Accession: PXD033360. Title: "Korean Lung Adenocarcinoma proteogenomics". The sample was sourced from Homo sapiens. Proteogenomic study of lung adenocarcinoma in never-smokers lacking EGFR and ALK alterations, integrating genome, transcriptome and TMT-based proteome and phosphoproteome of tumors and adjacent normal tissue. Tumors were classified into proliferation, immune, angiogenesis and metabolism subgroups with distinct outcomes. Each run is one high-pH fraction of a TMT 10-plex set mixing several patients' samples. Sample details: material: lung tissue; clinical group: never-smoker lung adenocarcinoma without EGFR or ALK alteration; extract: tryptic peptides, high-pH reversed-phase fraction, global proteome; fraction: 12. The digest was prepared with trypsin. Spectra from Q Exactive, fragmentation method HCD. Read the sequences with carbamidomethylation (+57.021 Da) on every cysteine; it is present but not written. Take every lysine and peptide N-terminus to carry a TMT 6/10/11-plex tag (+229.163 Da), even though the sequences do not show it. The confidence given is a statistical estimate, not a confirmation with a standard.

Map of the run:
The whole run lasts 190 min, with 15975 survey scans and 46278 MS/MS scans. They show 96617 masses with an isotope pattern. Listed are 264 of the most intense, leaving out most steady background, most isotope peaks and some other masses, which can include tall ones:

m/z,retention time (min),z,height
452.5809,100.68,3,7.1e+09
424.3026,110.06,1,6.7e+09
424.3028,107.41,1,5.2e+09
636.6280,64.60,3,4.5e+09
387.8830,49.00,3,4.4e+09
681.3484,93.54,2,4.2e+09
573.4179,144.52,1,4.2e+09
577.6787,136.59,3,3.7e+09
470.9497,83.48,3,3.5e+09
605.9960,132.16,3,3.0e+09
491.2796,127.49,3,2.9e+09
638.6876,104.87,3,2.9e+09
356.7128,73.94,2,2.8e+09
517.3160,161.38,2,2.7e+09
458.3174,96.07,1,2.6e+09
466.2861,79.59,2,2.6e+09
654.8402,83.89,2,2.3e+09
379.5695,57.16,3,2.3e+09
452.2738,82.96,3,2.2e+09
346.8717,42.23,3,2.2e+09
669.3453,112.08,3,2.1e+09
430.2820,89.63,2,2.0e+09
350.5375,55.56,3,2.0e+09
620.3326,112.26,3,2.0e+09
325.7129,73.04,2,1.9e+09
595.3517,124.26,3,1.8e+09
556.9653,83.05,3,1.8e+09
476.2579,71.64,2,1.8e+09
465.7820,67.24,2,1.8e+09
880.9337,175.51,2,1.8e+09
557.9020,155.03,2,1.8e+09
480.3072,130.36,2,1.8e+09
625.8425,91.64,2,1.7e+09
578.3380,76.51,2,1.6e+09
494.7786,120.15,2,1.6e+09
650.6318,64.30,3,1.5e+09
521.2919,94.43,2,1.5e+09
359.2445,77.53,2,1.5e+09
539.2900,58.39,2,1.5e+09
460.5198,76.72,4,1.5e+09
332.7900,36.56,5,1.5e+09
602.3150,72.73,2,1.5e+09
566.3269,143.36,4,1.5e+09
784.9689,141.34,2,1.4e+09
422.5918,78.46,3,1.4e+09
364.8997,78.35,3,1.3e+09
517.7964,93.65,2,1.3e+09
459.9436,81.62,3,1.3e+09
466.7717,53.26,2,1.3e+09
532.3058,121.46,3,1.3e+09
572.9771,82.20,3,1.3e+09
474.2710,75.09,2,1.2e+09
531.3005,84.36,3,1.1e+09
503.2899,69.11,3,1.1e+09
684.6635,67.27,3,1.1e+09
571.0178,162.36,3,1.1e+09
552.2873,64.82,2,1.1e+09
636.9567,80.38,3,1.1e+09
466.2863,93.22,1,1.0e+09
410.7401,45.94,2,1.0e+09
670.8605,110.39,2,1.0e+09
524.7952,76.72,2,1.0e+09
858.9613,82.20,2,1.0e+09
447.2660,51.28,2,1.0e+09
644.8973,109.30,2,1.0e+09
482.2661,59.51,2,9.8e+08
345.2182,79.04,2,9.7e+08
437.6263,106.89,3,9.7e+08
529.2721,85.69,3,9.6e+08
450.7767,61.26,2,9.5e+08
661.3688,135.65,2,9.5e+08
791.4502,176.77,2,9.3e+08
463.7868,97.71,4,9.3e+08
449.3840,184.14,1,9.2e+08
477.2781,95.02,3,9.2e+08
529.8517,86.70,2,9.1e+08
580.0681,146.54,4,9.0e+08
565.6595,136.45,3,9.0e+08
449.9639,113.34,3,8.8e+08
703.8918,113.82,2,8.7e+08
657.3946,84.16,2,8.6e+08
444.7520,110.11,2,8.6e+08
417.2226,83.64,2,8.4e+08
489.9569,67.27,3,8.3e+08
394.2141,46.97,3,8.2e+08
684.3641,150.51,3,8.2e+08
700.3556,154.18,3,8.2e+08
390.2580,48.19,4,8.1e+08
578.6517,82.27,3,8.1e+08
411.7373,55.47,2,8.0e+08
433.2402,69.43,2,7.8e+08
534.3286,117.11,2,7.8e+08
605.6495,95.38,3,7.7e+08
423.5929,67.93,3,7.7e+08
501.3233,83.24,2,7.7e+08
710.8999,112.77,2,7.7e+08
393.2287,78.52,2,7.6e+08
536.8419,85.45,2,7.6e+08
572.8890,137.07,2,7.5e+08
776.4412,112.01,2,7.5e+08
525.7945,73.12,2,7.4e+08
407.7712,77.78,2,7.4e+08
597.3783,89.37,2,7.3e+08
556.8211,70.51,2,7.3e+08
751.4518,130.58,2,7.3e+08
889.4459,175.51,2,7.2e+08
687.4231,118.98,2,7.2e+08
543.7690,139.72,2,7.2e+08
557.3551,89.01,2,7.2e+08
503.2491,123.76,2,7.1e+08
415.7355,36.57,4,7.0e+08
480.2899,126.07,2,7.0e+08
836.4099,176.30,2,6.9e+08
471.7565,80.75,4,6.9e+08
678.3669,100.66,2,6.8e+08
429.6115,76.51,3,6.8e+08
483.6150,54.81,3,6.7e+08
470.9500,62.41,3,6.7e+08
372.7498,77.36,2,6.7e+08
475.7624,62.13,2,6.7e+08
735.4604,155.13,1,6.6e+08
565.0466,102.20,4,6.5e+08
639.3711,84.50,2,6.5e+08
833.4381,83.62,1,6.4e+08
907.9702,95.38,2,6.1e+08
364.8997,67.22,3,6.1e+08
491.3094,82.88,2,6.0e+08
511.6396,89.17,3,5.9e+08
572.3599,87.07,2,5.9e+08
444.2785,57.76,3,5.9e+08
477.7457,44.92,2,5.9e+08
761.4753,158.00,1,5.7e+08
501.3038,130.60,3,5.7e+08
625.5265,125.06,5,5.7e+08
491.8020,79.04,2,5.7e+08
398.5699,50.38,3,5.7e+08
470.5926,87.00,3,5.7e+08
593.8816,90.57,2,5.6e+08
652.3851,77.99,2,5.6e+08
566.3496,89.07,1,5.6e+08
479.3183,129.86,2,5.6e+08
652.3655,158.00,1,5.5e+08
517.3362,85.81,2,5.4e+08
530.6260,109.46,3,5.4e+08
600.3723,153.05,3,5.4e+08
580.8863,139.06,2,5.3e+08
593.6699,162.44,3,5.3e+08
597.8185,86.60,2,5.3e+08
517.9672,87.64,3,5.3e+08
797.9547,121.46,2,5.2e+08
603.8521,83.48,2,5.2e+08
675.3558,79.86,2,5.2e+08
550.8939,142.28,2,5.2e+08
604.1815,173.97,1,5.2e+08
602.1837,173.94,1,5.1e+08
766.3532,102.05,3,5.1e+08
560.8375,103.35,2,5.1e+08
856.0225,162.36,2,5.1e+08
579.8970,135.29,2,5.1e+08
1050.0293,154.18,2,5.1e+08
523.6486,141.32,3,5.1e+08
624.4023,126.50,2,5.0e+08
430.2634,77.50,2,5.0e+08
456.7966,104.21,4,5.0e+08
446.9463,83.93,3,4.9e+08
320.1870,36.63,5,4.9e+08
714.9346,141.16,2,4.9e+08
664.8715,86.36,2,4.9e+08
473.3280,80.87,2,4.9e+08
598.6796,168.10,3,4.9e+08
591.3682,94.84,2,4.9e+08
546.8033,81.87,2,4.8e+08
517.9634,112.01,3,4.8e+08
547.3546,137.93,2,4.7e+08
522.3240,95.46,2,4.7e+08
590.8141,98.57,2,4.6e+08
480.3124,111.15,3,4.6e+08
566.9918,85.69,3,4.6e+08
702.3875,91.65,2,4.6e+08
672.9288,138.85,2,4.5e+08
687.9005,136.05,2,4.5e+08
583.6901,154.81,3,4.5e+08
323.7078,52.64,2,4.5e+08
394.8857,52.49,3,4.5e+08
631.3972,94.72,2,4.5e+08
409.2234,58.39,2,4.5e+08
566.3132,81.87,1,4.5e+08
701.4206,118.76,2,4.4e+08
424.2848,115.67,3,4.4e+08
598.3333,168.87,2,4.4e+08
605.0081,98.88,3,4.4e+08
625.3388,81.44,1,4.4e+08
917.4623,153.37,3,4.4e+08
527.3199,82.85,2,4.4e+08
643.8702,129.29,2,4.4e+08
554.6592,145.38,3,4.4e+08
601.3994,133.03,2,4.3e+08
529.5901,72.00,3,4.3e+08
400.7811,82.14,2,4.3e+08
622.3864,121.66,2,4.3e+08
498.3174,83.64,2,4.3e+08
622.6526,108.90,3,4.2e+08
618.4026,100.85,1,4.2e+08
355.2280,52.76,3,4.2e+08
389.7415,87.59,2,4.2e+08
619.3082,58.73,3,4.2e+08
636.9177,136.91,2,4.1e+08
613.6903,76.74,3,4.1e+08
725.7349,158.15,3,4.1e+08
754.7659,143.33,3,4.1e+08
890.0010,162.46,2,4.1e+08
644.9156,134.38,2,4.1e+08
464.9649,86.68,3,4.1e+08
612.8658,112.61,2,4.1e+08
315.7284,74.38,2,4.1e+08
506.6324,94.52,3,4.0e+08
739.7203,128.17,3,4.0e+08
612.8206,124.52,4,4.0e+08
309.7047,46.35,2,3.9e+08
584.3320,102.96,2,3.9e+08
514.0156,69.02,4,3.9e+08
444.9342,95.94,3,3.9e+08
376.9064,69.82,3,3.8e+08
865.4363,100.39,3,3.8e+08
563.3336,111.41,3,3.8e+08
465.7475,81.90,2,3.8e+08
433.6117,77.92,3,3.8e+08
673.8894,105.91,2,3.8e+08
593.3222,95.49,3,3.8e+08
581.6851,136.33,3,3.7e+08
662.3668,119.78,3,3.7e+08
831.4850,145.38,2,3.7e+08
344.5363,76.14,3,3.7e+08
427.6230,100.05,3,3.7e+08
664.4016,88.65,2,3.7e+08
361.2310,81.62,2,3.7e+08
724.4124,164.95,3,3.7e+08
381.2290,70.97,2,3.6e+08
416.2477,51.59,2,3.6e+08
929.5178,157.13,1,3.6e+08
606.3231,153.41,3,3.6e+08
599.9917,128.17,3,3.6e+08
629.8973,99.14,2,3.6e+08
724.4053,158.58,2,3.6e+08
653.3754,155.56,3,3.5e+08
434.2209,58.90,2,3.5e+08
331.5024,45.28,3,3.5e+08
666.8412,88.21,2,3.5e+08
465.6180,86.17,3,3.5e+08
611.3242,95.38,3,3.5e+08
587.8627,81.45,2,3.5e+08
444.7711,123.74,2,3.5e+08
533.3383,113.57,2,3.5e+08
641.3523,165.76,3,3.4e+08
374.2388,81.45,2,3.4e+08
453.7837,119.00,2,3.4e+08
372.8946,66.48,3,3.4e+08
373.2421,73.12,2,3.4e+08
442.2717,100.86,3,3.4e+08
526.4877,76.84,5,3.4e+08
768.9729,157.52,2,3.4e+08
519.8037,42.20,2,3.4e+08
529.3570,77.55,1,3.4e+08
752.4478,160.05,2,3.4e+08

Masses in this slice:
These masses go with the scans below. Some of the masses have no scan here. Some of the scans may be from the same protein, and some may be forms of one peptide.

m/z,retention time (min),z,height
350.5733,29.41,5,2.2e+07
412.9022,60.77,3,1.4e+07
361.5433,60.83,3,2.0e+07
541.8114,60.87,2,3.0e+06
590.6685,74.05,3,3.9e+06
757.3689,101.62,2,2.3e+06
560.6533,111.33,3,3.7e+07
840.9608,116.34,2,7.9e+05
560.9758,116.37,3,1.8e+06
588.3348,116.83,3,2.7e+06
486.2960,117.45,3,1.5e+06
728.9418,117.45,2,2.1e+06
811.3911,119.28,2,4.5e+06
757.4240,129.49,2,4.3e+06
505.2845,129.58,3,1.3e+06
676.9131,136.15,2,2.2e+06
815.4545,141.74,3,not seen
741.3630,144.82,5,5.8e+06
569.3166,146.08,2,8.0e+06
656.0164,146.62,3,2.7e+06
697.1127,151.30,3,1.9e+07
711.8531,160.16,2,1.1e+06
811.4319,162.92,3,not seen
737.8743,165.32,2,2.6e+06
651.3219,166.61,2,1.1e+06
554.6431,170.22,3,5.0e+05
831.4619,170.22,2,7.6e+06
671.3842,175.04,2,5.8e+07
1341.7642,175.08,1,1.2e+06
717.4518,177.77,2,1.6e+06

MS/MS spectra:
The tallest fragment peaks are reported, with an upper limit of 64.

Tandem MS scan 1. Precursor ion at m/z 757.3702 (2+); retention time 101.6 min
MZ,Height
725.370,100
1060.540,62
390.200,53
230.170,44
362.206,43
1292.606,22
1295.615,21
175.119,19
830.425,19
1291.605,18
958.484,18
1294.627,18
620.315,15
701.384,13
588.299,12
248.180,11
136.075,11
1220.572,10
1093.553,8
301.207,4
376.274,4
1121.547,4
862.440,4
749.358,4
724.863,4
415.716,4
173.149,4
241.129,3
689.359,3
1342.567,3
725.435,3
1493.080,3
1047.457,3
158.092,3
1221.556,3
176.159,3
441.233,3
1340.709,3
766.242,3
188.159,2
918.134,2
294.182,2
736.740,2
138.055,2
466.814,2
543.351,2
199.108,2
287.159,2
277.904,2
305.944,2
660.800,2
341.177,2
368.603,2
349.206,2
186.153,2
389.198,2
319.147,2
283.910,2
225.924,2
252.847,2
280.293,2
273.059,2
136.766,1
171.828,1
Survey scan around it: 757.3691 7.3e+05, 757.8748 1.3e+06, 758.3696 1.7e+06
Best hit: CPTLEQYAM[Oxidation]R (0.99)
Protein: T-complex protein 1 subunit epsilon (CCT5, P48643)
What each peak is: Y immonium (136.075), y1-NH3 (158.092), y1 (175.119), intact tag (230.170), a1 (362.206), b1 (390.200), internal-PTLE (441.233), b3 (588.299), y5-CH4SO (620.315), b4 (701.384), parent-CH4SO^2+ (725.370), y6-CH4SO (749.358), b5 (830.425), y7-CH4SO (862.440), b6 (958.484), y9-CH4SO (1060.540), a7 (1093.553), b7 (1121.547)

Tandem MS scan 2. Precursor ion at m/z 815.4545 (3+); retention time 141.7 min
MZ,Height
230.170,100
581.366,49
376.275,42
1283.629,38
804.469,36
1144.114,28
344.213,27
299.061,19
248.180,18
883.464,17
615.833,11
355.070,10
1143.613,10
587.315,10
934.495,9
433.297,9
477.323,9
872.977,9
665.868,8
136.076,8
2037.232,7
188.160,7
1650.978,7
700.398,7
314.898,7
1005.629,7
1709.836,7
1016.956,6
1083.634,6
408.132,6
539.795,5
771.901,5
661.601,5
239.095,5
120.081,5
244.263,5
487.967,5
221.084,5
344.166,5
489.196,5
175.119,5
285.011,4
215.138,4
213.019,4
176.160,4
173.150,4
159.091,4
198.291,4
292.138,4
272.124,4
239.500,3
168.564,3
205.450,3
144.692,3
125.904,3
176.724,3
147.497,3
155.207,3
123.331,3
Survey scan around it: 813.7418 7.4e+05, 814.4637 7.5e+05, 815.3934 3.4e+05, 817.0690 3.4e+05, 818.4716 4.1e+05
Best hit: NWGLSFYADKPETTK (0.99)
Protein: Alpha-1-acid glycoprotein 2 (ORM2, P19652)
What each peak is: F immonium (120.081), Y immonium (136.076), W immonium (159.091), intact tag (230.170), b1 (344.213), y1 (376.275), y2 (477.323), y6^2+ (581.366), b3 (587.315), b4 (700.398), y5 (804.469), y11^2+ (872.977), b6 (934.495), b9 (1283.629)

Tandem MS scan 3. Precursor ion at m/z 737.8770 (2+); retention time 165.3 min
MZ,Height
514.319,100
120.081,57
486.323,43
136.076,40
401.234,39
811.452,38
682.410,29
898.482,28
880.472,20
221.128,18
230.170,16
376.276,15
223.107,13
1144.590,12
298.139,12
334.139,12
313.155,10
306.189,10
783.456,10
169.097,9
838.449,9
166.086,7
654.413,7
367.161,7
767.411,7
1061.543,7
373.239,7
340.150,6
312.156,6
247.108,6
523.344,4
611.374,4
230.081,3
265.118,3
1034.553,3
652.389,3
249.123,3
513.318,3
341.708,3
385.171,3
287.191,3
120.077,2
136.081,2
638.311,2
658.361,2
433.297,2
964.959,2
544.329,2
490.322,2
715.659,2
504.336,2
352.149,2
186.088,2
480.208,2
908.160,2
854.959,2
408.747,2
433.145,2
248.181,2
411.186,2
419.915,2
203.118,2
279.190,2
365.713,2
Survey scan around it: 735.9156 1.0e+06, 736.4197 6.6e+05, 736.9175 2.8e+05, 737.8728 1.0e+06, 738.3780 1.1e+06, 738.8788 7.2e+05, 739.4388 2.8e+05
Best hit: GNIPAESYTFF (0.99)
Protein: 26S proteasome non-ATPase regulatory subunit 8 (PSMD8, P48556)
What each peak is: F immonium (120.081), Y immonium (136.076), y1 (166.086), internal-PA (169.097), internal-TF-CO (221.128), intact tag (230.170), internal-YT-H2O (247.108), internal-TF (249.123), internal-YT (265.118), b1 (287.191), internal-PAE (298.139), y2 (313.155), internal-SYT-H2O (334.139), internal-SYT (352.149), a2 (373.239), internal-PAES (385.171), b2 (401.234), a3 (486.323), b3 (514.319), b4 (611.374), a5 (654.413), b5 (682.410), a6 (783.456), b6 (811.452), b7-H2O (880.472), b7 (898.482), b8 (1061.543), b9-H2O (1144.590)

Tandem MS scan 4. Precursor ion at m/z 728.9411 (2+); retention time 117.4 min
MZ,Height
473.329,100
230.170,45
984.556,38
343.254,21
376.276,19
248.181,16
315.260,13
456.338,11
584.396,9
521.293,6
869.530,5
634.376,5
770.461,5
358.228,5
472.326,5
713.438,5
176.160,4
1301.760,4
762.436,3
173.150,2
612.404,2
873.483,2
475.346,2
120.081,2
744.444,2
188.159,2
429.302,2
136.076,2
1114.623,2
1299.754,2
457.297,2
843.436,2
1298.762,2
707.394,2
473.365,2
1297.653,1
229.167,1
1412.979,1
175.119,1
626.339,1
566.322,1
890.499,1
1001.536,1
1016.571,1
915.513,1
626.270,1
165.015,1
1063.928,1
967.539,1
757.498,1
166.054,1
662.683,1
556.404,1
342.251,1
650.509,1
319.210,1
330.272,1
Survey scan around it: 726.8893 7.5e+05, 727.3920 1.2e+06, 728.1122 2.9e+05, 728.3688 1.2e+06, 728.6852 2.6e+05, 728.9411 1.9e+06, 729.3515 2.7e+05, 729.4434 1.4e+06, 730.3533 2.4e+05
Best hit: ILQEGVDPK (0.99)
Protein: Trifunctional enzyme subunit alpha, mitochondrial (HADHA, P40939)
What each peak is: intact tag (230.170), a1 (315.260), b1 (343.254), y1 (376.276), b2 (456.338), y2 (473.329), a3 (556.404), b3 (584.396), b4 (713.438), y5 (744.444), b5 (770.461), b6 (869.530), y6 (873.483), b7 (984.556), y8 (1114.623)

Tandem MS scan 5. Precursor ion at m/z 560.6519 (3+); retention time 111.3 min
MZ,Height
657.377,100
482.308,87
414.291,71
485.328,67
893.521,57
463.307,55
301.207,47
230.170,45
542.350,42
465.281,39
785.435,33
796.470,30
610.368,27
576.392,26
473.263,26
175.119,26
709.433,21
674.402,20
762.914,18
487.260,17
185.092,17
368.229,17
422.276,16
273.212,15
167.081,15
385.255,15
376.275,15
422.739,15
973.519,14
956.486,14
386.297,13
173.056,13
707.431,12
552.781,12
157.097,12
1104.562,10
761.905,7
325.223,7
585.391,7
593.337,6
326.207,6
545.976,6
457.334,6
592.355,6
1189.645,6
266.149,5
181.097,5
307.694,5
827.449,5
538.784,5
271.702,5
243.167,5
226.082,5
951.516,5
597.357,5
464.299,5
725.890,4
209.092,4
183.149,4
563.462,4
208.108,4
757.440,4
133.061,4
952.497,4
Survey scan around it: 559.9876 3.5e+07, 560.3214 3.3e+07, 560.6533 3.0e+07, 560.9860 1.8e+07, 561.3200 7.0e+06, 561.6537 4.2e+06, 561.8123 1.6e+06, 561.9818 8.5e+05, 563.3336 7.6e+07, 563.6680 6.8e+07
Best hit: LRDTEEMLSK (0.99)
Protein: Charged multivesicular body protein 4b (CHMP4B, Q9H444)
What each peak is: intact tag (230.170), b3^2+ (307.694), y1 (376.275), b5^2+ (422.739), y2 (463.307), b6^2+ (487.260), b7^2+ (552.781), y3 (576.392), b3-NH3 (597.357), y4 (707.431), b5-NH3 (827.449), b6-NH3 (956.486), b6 (973.519), b7 (1104.562)

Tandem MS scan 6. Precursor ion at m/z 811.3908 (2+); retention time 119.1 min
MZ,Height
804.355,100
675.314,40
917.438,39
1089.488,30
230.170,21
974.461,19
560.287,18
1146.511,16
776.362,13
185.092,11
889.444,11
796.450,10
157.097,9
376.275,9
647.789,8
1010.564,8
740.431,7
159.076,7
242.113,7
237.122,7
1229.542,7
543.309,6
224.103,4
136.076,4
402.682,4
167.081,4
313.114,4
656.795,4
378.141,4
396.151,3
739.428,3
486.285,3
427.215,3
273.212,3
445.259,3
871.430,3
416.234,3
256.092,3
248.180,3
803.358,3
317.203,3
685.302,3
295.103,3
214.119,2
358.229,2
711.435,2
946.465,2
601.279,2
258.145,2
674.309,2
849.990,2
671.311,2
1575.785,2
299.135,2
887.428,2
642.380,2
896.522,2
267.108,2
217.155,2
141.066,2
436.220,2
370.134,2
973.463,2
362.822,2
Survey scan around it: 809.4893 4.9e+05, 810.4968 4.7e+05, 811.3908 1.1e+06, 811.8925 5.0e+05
Best hit: SQDDEIGDGTTGVV (0.99)
Protein: T-complex protein 1 subunit epsilon (CCT5, P48643)
What each peak is: internal-GT-H2O (141.066), internal-GV (157.097), internal-GT (159.076), y2 (217.155), intact tag (230.170), internal-TGV (258.145), b1 (317.203), b2 (445.259), b3 (560.287), b4 (675.314), a5 (776.362), b5 (804.355), a6 (889.444), b6 (917.438), a7 (946.465), b7 (974.461), b8 (1089.488), b9 (1146.511), b10-H2O (1229.542)

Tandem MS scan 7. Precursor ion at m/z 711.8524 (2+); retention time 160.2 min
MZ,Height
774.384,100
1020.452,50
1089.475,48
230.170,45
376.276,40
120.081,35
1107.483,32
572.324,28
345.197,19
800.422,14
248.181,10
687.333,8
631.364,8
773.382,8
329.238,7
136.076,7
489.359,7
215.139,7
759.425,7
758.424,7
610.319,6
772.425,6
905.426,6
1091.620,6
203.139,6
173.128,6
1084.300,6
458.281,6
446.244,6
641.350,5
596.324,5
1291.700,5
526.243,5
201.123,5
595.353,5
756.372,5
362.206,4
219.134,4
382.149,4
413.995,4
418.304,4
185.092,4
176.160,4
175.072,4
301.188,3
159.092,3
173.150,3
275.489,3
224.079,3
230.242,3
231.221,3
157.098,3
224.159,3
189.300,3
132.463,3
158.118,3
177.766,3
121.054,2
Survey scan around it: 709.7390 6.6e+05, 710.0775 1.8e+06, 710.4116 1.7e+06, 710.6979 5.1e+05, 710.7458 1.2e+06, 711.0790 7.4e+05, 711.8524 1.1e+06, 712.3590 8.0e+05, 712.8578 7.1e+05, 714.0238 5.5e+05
Best hit: DLNSDMDSILA (0.99)
Protein: Trifunctional enzyme subunit alpha, mitochondrial (HADHA, P40939)
What each peak is: internal-SI-CO (173.128), internal-SI (201.123), y2 (203.139), intact tag (230.170), b1 (345.197), b2 (458.281), b3 (572.324), b4-H2O (641.350), b5-H2O (756.372), b5 (774.384), b6 (905.426), b7 (1020.452), b8-H2O (1089.475), b8 (1107.483)

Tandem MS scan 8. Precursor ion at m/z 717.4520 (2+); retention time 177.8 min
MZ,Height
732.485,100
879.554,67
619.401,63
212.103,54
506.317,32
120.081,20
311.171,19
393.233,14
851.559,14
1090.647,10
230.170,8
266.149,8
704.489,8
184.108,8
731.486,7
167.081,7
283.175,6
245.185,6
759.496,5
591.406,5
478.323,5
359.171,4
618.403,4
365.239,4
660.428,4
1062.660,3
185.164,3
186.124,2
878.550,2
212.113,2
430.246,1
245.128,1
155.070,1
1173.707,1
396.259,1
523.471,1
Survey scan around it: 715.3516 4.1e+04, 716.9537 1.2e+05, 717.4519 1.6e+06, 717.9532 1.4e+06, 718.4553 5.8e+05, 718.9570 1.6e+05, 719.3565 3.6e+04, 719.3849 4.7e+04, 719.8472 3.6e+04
Best hit: YLLLFPNVLL (0.99)
Protein: Isoform 1 of Rho guanine nucleotide exchange factor 7 (ARHGEF7, Q14155-1) (or a close relative)
What each peak is: F immonium (120.081), internal-PN-CO (184.108), internal-PN (212.103), intact tag (230.170), internal-FP (245.128), y2 (245.185), internal-PNV (311.171), internal-FPN (359.171), a1 (365.239), b1 (393.233), a2 (478.323), b2 (506.317), a3 (591.406), b3 (619.401), a4 (704.489), b4 (732.485), a5 (851.559), b5 (879.554), a7 (1062.660), b7 (1090.647)

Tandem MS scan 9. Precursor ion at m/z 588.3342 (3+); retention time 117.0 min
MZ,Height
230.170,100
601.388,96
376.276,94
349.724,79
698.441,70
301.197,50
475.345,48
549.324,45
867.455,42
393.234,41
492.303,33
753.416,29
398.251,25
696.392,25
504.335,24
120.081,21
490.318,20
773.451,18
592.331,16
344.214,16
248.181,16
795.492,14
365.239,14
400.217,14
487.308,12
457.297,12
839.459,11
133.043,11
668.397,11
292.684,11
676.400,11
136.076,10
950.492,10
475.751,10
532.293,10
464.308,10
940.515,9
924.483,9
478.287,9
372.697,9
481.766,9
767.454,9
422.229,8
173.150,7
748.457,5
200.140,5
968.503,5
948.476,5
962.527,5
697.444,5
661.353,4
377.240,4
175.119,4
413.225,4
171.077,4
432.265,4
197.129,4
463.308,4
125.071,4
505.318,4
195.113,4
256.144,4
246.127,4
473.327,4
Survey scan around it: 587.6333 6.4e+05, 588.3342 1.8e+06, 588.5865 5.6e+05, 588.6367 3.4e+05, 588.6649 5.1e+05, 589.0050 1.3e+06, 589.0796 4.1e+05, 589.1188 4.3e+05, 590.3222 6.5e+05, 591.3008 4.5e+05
Best hit: YVGFGNTPPPQK (0.99)
Protein: ADP-ribosylation factor GTPase-activating protein 1 (ARFGAP1, Q8N6T3)
What each peak is: F immonium (120.081), Y immonium (136.076), internal-PP (195.113), intact tag (230.170), y3-NH3^2+ (292.684), y3^2+ (301.197), y4^2+ (349.724), a1 (365.239), y1 (376.276), b1 (393.234), y5^2+ (398.251), a2 (464.308), y2-NH3 (487.308), b2 (492.303), y2 (504.335), b3 (549.324), y3 (601.388), a4 (668.397), b4 (696.392), y4 (698.441), b5 (753.416), y5 (795.492), a6 (839.459), b6 (867.455), a7 (940.515), b7-H2O (950.492), b7 (968.503)

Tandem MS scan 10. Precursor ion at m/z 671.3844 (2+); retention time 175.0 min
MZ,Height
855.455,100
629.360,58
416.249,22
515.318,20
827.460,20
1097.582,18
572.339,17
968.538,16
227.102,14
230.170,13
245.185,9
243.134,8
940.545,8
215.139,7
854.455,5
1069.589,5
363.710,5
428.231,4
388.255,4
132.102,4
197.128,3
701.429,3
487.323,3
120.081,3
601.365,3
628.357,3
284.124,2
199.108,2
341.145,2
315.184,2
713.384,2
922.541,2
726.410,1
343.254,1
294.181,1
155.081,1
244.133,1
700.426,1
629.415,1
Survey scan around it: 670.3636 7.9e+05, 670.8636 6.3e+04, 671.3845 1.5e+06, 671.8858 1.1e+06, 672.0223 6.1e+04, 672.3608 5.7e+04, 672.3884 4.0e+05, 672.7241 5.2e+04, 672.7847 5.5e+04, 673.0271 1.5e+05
Best hit: WVGGPEIELI (0.99)
Protein: T-complex protein 1 subunit epsilon (CCT5, P48643)
What each peak is: y1 (132.102), internal-GP (155.081), internal-PE-CO (199.108), internal-EI-CO (215.139), internal-PE (227.102), intact tag (230.170), internal-EI (243.134), y2 (245.185), internal-GPE (284.124), internal-GGPE (341.145), a1 (388.255), b1 (416.249), a2 (487.323), b2 (515.318), b3 (572.339), a4 (601.365), b4 (629.360), b5 (726.410), a6 (827.460), b6 (855.455), a7 (940.545), b7 (968.538), a8 (1069.589), b8 (1097.582)

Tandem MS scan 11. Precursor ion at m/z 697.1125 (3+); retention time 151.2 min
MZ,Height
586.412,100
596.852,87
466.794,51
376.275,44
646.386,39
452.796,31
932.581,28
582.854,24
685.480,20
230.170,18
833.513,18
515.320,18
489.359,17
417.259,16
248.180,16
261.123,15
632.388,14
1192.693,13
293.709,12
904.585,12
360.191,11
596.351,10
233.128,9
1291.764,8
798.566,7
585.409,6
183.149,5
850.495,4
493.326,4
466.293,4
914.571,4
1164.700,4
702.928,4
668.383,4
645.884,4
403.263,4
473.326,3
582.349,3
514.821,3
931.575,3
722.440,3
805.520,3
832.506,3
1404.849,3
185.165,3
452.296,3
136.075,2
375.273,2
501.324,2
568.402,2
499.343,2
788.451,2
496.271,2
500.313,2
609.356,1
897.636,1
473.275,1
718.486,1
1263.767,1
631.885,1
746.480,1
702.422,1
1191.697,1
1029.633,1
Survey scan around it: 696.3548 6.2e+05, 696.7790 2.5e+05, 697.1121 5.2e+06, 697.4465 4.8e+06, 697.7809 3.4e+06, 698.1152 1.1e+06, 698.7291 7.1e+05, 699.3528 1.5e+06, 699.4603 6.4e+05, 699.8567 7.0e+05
Best hit: unknown

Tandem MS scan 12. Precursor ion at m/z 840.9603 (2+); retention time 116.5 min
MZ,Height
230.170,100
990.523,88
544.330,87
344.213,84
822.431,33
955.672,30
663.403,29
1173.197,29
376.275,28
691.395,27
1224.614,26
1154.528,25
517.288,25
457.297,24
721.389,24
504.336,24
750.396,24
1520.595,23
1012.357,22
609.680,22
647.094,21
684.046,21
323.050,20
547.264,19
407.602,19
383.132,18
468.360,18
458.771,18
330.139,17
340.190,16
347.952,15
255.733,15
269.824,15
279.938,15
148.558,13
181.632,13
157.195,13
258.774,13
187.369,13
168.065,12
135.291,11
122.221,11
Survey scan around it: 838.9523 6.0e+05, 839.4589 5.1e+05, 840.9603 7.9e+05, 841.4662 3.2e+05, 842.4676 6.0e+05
Best hit: NISFPATGCQK (0.99)
Protein: Small ribosomal subunit protein eS6 (RPS6, P62753)
What each peak is: intact tag (230.170), b1 (344.213), y1 (376.275), b2 (457.297), y2 (504.336), b3 (544.330), a4 (663.403), b4 (691.395), y4 (721.389), y5 (822.431), y7 (990.523), y9 (1224.614)

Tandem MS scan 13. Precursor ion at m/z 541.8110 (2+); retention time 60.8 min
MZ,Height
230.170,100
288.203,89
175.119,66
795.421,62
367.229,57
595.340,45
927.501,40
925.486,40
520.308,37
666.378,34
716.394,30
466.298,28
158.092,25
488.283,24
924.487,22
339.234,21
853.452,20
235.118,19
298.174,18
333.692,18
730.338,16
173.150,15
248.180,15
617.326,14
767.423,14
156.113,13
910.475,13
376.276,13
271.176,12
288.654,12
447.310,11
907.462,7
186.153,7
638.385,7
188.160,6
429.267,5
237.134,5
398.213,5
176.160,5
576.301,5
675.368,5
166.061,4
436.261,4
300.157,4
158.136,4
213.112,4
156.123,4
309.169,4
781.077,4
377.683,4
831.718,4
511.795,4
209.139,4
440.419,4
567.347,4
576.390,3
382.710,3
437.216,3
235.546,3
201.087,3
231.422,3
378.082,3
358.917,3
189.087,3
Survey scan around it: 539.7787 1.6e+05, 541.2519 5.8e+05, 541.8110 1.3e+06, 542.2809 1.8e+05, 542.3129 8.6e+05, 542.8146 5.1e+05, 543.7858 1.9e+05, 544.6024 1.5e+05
Best hit: HVEAELR (0.98)
Protein: Protein phosphatase 1 regulatory subunit 21 (PPP1R21, Q6ZMI0)
What each peak is: y1-NH3 (158.092), y1 (175.119), internal-EA (201.087), intact tag (230.170), y2-NH3 (271.176), y2 (288.203), internal-VEA (300.157), y5^2+ (309.169), b4^2+ (333.692), a1 (339.234), b1 (367.229), b5^2+ (398.213), b2 (466.298), y4 (488.283), a3 (567.347), b3 (595.340), y5 (617.326), a4 (638.385), b4 (666.378), y6 (716.394), a5 (767.423), b5 (795.421)

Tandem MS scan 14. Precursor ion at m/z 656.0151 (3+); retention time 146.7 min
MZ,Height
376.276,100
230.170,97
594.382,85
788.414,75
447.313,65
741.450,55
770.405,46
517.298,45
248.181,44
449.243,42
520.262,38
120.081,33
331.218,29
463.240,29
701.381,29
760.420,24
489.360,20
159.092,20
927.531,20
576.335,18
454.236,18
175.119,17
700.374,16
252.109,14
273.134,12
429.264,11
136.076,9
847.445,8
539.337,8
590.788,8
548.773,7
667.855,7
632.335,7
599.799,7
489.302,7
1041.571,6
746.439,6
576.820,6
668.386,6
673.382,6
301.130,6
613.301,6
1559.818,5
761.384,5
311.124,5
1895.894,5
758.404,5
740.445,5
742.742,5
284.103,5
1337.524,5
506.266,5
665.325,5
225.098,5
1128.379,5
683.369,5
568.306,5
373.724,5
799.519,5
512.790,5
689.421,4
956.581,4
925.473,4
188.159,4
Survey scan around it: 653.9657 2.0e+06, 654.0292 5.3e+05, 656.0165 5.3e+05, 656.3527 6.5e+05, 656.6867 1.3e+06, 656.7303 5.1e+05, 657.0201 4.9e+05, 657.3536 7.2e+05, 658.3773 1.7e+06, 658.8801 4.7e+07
Best hit: TWPSSHNWFFAK (0.99)
Protein: Protein CREG1 (CREG1, O75629)
What each peak is: F immonium (120.081), W immonium (159.092), internal-SH (225.098), intact tag (230.170), internal-HN (252.109), internal-NW-CO (273.134), internal-NW (301.130), b1 (331.218), y1 (376.276), y2 (447.313), b6-H2O^2+ (454.236), b6^2+ (463.240), a2 (489.302), b2 (517.298), b7^2+ (520.262), y3 (594.382), b8^2+ (613.301), b4-H2O (683.369), b4 (701.381), y4 (741.450), a5 (760.420), b5-H2O (770.405), b5 (788.414), b6 (925.473), y5 (927.531), y6 (1041.571)

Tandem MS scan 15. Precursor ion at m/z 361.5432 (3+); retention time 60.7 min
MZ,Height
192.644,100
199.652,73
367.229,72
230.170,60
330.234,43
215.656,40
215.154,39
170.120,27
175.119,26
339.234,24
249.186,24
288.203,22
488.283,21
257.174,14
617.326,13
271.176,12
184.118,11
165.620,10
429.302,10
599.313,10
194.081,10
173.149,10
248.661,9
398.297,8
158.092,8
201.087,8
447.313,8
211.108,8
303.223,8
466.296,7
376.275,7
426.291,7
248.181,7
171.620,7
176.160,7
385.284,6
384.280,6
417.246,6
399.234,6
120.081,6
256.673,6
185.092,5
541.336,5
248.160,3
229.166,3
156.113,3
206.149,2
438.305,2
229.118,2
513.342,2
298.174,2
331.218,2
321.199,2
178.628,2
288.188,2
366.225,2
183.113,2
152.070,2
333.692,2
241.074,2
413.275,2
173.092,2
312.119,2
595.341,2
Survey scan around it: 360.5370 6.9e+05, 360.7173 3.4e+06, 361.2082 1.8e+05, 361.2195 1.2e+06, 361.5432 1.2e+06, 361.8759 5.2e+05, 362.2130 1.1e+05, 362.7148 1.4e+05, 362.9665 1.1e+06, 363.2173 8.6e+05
Same neutral mass as scan 13, in a different charge state and at about the same time. Recurring here: that scan's b1, b2, b3, b4^2+, y1, y2, y4 and y5.
Best hit: HVEAELR (0.99)
Protein: Protein phosphatase 1 regulatory subunit 21 (PPP1R21, Q6ZMI0)
What each peak is: y1-NH3 (158.092), y1 (175.119), b1^2+ (184.118), intact tag (230.170), y2-NH3 (271.176), y2 (288.203), b3^2+ (298.174), b4^2+ (333.692), a1 (339.234), b1 (367.229), y3-H2O (399.234), y3 (417.246), a2 (438.305), b2 (466.296), y4 (488.283), b3 (595.341), y5-H2O (599.313), y5 (617.326)

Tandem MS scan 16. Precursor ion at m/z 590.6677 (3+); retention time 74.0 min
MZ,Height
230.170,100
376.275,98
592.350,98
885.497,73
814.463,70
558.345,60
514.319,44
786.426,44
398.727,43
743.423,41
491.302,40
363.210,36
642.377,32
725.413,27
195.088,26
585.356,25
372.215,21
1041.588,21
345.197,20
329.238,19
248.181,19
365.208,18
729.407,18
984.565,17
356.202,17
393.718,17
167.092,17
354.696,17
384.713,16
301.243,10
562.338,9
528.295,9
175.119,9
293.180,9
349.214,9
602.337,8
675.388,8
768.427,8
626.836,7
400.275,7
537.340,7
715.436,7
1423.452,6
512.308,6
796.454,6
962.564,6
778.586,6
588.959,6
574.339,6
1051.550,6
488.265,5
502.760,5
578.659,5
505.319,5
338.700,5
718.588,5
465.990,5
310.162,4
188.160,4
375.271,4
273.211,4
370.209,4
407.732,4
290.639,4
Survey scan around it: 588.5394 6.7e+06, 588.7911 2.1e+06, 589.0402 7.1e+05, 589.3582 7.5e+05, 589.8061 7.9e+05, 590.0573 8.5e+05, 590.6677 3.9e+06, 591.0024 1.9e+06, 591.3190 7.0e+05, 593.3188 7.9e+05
Best hit: VANAGTAAVGHTDK (0.99)
Protein: Pyridoxal-dependent decarboxylase domain-containing protein 1 (PDXDC1, Q6P996) (or a close relative)
What each peak is: internal-GH-CO (167.092), internal-GH (195.088), intact tag (230.170), a1 (301.243), b1 (329.238), y4-H2O^2+ (356.202), y4^2+ (365.208), y1 (376.275), y5-H2O^2+ (384.713), y5^2+ (393.718), b2 (400.275), y2 (491.302), b3 (514.319), y3-H2O (574.339), b4 (585.356), y3 (592.350), b5 (642.377), b6-H2O (725.413), y4 (729.407), b6 (743.423), y5 (786.426), b7-H2O (796.454), b7 (814.463), b8 (885.497), b9 (984.565), b10 (1041.588)

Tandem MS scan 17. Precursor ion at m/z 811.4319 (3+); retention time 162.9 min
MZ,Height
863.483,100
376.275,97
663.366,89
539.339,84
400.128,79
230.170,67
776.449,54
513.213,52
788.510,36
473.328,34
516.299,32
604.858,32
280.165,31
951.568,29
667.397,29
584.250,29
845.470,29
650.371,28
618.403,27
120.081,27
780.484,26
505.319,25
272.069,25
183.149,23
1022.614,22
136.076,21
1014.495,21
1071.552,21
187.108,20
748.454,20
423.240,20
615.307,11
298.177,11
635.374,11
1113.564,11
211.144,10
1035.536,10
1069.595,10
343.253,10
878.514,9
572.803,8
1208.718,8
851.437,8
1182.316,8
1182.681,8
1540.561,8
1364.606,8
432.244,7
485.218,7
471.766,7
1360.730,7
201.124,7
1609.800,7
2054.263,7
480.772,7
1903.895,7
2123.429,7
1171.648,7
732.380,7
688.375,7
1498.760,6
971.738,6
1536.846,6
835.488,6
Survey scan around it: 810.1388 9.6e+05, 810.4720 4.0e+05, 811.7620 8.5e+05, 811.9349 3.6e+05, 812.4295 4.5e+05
Best hit: AASGFISPLSAECMLQYK isolated at M+1 (0.99)
Protein: Protein phosphatase 1 regulatory subunit 21 (PPP1R21, Q6ZMI0)
What each peak is: F immonium (120.081), Y immonium (136.076), internal-PL-CO (183.149), internal-IS (201.124), internal-PL (211.144), intact tag (230.170), internal-ISP-H2O (280.165), internal-ISP (298.177), y1 (376.275), b4 (516.299), y2 (539.339), a5 (635.374), y3-NH3 (650.371), b5 (663.366), y3 (667.397), a6 (748.454), b6 (776.449), y4 (780.484), a7 (835.488), b7-H2O (845.470), b7 (863.483), y6 (1071.552), b12 (1360.730)

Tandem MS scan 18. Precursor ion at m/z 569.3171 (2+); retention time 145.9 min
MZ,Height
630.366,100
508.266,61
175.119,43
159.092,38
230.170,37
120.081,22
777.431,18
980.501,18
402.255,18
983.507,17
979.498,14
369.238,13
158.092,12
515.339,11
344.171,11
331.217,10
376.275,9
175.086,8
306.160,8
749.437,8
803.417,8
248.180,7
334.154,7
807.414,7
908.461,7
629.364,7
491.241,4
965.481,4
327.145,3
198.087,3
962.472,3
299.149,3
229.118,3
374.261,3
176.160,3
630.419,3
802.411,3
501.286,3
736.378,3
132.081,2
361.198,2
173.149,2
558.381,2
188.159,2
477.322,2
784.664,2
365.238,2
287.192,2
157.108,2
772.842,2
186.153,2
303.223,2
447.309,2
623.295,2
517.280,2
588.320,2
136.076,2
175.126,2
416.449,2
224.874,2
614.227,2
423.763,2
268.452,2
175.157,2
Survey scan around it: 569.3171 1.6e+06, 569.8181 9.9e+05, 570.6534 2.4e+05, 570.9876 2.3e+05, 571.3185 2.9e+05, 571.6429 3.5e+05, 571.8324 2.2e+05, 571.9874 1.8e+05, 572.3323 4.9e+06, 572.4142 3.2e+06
Best hit: TALDFWR (0.99)
Protein: Torsin-1B (TOR1B, O14657)
What each peak is: F immonium (120.081), y1-H2O (157.108), y1-NH3 (158.092), W immonium (159.092), y1 (175.119), internal-LD (229.118), intact tag (230.170), a1 (303.223), internal-FW-CO (306.160), b1 (331.217), internal-FW (334.154), y2-NH3 (344.171), y2 (361.198), a2 (374.261), b2 (402.255), y3-NH3 (491.241), y3 (508.266), b3 (515.339), y4 (623.295), b4 (630.366), y5 (736.378), a5 (749.437), b5 (777.431), y6 (807.414)

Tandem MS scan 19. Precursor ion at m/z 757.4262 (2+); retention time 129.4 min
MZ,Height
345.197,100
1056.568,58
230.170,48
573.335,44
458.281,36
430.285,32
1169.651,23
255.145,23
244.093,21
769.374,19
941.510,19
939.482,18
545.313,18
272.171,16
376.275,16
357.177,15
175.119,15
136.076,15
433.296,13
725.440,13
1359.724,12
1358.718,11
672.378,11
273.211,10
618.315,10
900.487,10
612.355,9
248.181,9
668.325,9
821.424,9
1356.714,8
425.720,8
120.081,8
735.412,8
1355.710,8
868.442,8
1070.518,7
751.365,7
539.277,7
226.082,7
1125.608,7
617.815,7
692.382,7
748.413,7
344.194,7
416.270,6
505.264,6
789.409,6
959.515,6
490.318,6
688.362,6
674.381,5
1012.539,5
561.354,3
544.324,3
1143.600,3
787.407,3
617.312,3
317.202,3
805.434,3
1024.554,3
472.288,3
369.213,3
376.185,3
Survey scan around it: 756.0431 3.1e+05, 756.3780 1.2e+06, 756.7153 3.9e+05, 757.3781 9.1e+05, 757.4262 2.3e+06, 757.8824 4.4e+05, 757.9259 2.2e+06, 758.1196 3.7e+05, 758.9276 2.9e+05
Best hit: DIPGLTDTTVPR (0.99)
Protein: Small ribosomal subunit protein eS6 (RPS6, P62753)
What each peak is: y1 (175.119), intact tag (230.170), y2-NH3 (255.145), y2 (272.171), a1 (317.202), b1 (345.197), internal-PGLT (369.213), a2 (430.285), b2 (458.281), y4 (472.288), y5 (573.335), b4 (612.355), y6 (688.362), b5 (725.440), parent-H2O^2+ (748.413), y7 (789.409), b7 (941.510), y9 (959.515), b8-H2O (1024.554), y10 (1056.568), b9-H2O (1125.608), b9 (1143.600), y11 (1169.651)

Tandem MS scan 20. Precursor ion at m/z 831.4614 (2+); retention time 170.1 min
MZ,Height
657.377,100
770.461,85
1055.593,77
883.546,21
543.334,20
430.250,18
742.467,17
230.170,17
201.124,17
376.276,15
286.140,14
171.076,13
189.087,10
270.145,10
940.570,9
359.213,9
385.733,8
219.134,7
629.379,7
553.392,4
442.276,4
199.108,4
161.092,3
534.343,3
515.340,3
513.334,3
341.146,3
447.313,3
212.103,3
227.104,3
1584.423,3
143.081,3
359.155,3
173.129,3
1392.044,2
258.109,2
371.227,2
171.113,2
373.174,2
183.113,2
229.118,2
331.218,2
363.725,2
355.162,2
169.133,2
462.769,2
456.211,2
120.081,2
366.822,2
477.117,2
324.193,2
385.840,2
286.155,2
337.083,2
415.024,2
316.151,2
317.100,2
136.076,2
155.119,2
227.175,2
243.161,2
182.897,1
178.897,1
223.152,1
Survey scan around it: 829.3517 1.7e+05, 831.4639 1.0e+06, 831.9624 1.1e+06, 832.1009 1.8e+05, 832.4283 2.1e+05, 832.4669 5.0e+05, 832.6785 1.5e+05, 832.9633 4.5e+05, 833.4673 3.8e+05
Best hit: EALNIIGDISTSTV (0.99)
Protein: Dynamin-2 (DNM2, P50570)
What each peak is: internal-ST-CO (161.092), internal-ST-H2O (171.076), internal-IG (171.113), internal-ST (189.087), y2-H2O (201.124), y2 (219.134), internal-II (227.175), internal-DI (229.118), intact tag (230.170), internal-IGD (286.140), internal-DIS (316.151), a1 (331.218), b1 (359.213), internal-GDIS (373.174), b2 (430.250), a3 (515.340), b3 (543.334), a4 (629.379), b4 (657.377), a5 (742.467), b5 (770.461), b6 (883.546), b7 (940.570), b8 (1055.593)

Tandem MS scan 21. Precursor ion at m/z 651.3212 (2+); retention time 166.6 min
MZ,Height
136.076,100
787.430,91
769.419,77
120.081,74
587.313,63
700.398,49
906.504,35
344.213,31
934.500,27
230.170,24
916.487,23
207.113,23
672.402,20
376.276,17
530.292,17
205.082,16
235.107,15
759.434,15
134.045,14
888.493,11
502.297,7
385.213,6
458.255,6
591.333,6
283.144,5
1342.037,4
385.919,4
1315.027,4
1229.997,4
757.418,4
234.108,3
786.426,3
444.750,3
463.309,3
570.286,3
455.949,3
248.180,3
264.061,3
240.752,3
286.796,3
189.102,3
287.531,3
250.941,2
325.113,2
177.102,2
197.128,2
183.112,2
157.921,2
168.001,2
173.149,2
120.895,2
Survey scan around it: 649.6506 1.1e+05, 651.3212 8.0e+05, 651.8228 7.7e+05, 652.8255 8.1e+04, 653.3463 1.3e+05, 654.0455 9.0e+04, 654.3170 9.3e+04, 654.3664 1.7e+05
Compared with scan 2, this peptide measures about 1142.71 Da lighter. Recurring here: that scan's b1, b3, b4 and b6.
Best hit: NWGLSFYAD (0.99)
Protein: Alpha-1-acid glycoprotein 2 (ORM2, P19652)
What each peak is: F immonium (120.081), y1 (134.045), Y immonium (136.076), y2 (205.082), internal-SF-CO (207.113), intact tag (230.170), internal-SF (235.107), b1 (344.213), a2 (502.297), b2 (530.292), b3-NH3 (570.286), b3 (587.313), a4 (672.402), b4 (700.398), a5 (759.434), b5-H2O (769.419), b5 (787.430), a6 (906.504), b6-H2O (916.487), b6 (934.500)

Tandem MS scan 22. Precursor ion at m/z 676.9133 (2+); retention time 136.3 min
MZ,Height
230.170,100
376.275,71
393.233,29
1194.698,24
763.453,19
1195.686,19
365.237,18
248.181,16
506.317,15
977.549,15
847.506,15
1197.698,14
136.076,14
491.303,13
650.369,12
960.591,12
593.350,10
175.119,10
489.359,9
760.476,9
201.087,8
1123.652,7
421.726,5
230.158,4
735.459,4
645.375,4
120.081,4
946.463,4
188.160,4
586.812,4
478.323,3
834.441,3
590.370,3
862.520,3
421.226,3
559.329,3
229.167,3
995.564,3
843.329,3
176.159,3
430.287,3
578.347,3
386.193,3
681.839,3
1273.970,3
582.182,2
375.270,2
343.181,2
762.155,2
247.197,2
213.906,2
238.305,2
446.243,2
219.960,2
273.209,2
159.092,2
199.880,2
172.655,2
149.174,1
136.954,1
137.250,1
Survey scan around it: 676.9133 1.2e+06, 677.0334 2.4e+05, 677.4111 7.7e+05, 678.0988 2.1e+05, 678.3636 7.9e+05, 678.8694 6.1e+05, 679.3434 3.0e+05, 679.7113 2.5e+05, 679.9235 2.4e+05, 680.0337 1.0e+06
Best hit: YLSGLVDK (0.99)
Protein: Phosphatidylinositol 4-kinase alpha (PI4KA, P42356)
What each peak is: Y immonium (136.076), intact tag (230.170), a1 (365.237), y1 (376.275), b1 (393.233), a2 (478.323), y2 (491.303), b2 (506.317), y3 (590.370), b3 (593.350), b4 (650.369), a5 (735.459), y5 (760.476), b5 (763.453), y6 (847.506), b6 (862.520), y7 (960.591), b7 (977.549)

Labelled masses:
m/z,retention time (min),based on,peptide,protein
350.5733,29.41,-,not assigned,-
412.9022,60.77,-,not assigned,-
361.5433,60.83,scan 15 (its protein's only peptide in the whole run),HVEAELR,PPP1R21 (rests on one peptide)
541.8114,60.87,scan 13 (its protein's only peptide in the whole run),HVEAELR,PPP1R21 (rests on one peptide)
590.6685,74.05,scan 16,VANAGTAAVGHTDK,PDXDC1 (or a close relative)
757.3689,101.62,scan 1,CPTLEQYAM[Oxidation]R,CCT5
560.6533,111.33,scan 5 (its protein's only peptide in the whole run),LRDTEEMLSK,CHMP4B (rests on one peptide)
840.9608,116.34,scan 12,NISFPATGCQK,RPS6
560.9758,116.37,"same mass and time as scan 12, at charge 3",NISFPATGCQK,RPS6
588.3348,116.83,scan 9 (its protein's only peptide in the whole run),YVGFGNTPPPQK,ARFGAP1 (rests on one peptide)
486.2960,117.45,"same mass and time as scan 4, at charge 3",ILQEGVDPK,HADHA
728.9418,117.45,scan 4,ILQEGVDPK,HADHA
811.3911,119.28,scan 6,SQDDEIGDGTTGVV,CCT5
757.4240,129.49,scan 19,DIPGLTDTTVPR,RPS6
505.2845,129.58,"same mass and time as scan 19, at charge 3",DIPGLTDTTVPR,RPS6
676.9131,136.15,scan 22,YLSGLVDK,PI4KA
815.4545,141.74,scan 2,NWGLSFYADKPETTK,ORM2
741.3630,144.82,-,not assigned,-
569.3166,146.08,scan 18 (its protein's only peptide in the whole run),TALDFWR,TOR1B (rests on one peptide)
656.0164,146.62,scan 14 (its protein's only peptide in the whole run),TWPSSHNWFFAK,CREG1 (rests on one peptide)
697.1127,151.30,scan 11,not assigned,-
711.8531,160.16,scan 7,DLNSDMDSILA,HADHA
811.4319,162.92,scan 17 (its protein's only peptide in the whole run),AASGFISPLSAECMLQYK isolated at M+1,PPP1R21 (rests on one peptide)
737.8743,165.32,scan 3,GNIPAESYTFF,PSMD8
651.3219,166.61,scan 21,NWGLSFYAD,ORM2
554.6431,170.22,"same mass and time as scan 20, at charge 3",EALNIIGDISTSTV,DNM2
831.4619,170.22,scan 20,EALNIIGDISTSTV,DNM2
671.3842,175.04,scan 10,WVGGPEIELI,CCT5
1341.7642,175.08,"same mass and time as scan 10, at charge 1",WVGGPEIELI,CCT5
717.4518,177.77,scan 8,YLLLFPNVLL,ARHGEF7 (or a close relative)

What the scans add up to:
- Scans 1, 6 and 10: 3 peptides of T-complex protein 1 subunit epsilon (CCT5, P48643). These scans cover residues 97-110, 324-333 and 440-449 of its 541 residues.
- Scans 2 and 21: 2 peptides of Alpha-1-acid glycoprotein 2 (ORM2, P19652). These scans cover residues 139-153 of its 201 residues.
- Scans 4 and 7: 2 peptides of Trifunctional enzyme subunit alpha, mitochondrial (HADHA, P40939). These scans cover residues 561-569 and 647-657 of its 763 residues.
- Scans 12 and 19: 2 peptides of Small ribosomal subunit protein eS6 (RPS6, P62753). These scans cover residues 4-14 and 120-131 of its 249 residues.
- Scans 13, 15 and 17: 2 peptides of Protein phosphatase 1 regulatory subunit 21 (PPP1R21, Q6ZMI0). These scans cover residues 135-141 and 504-521 of its 780 residues.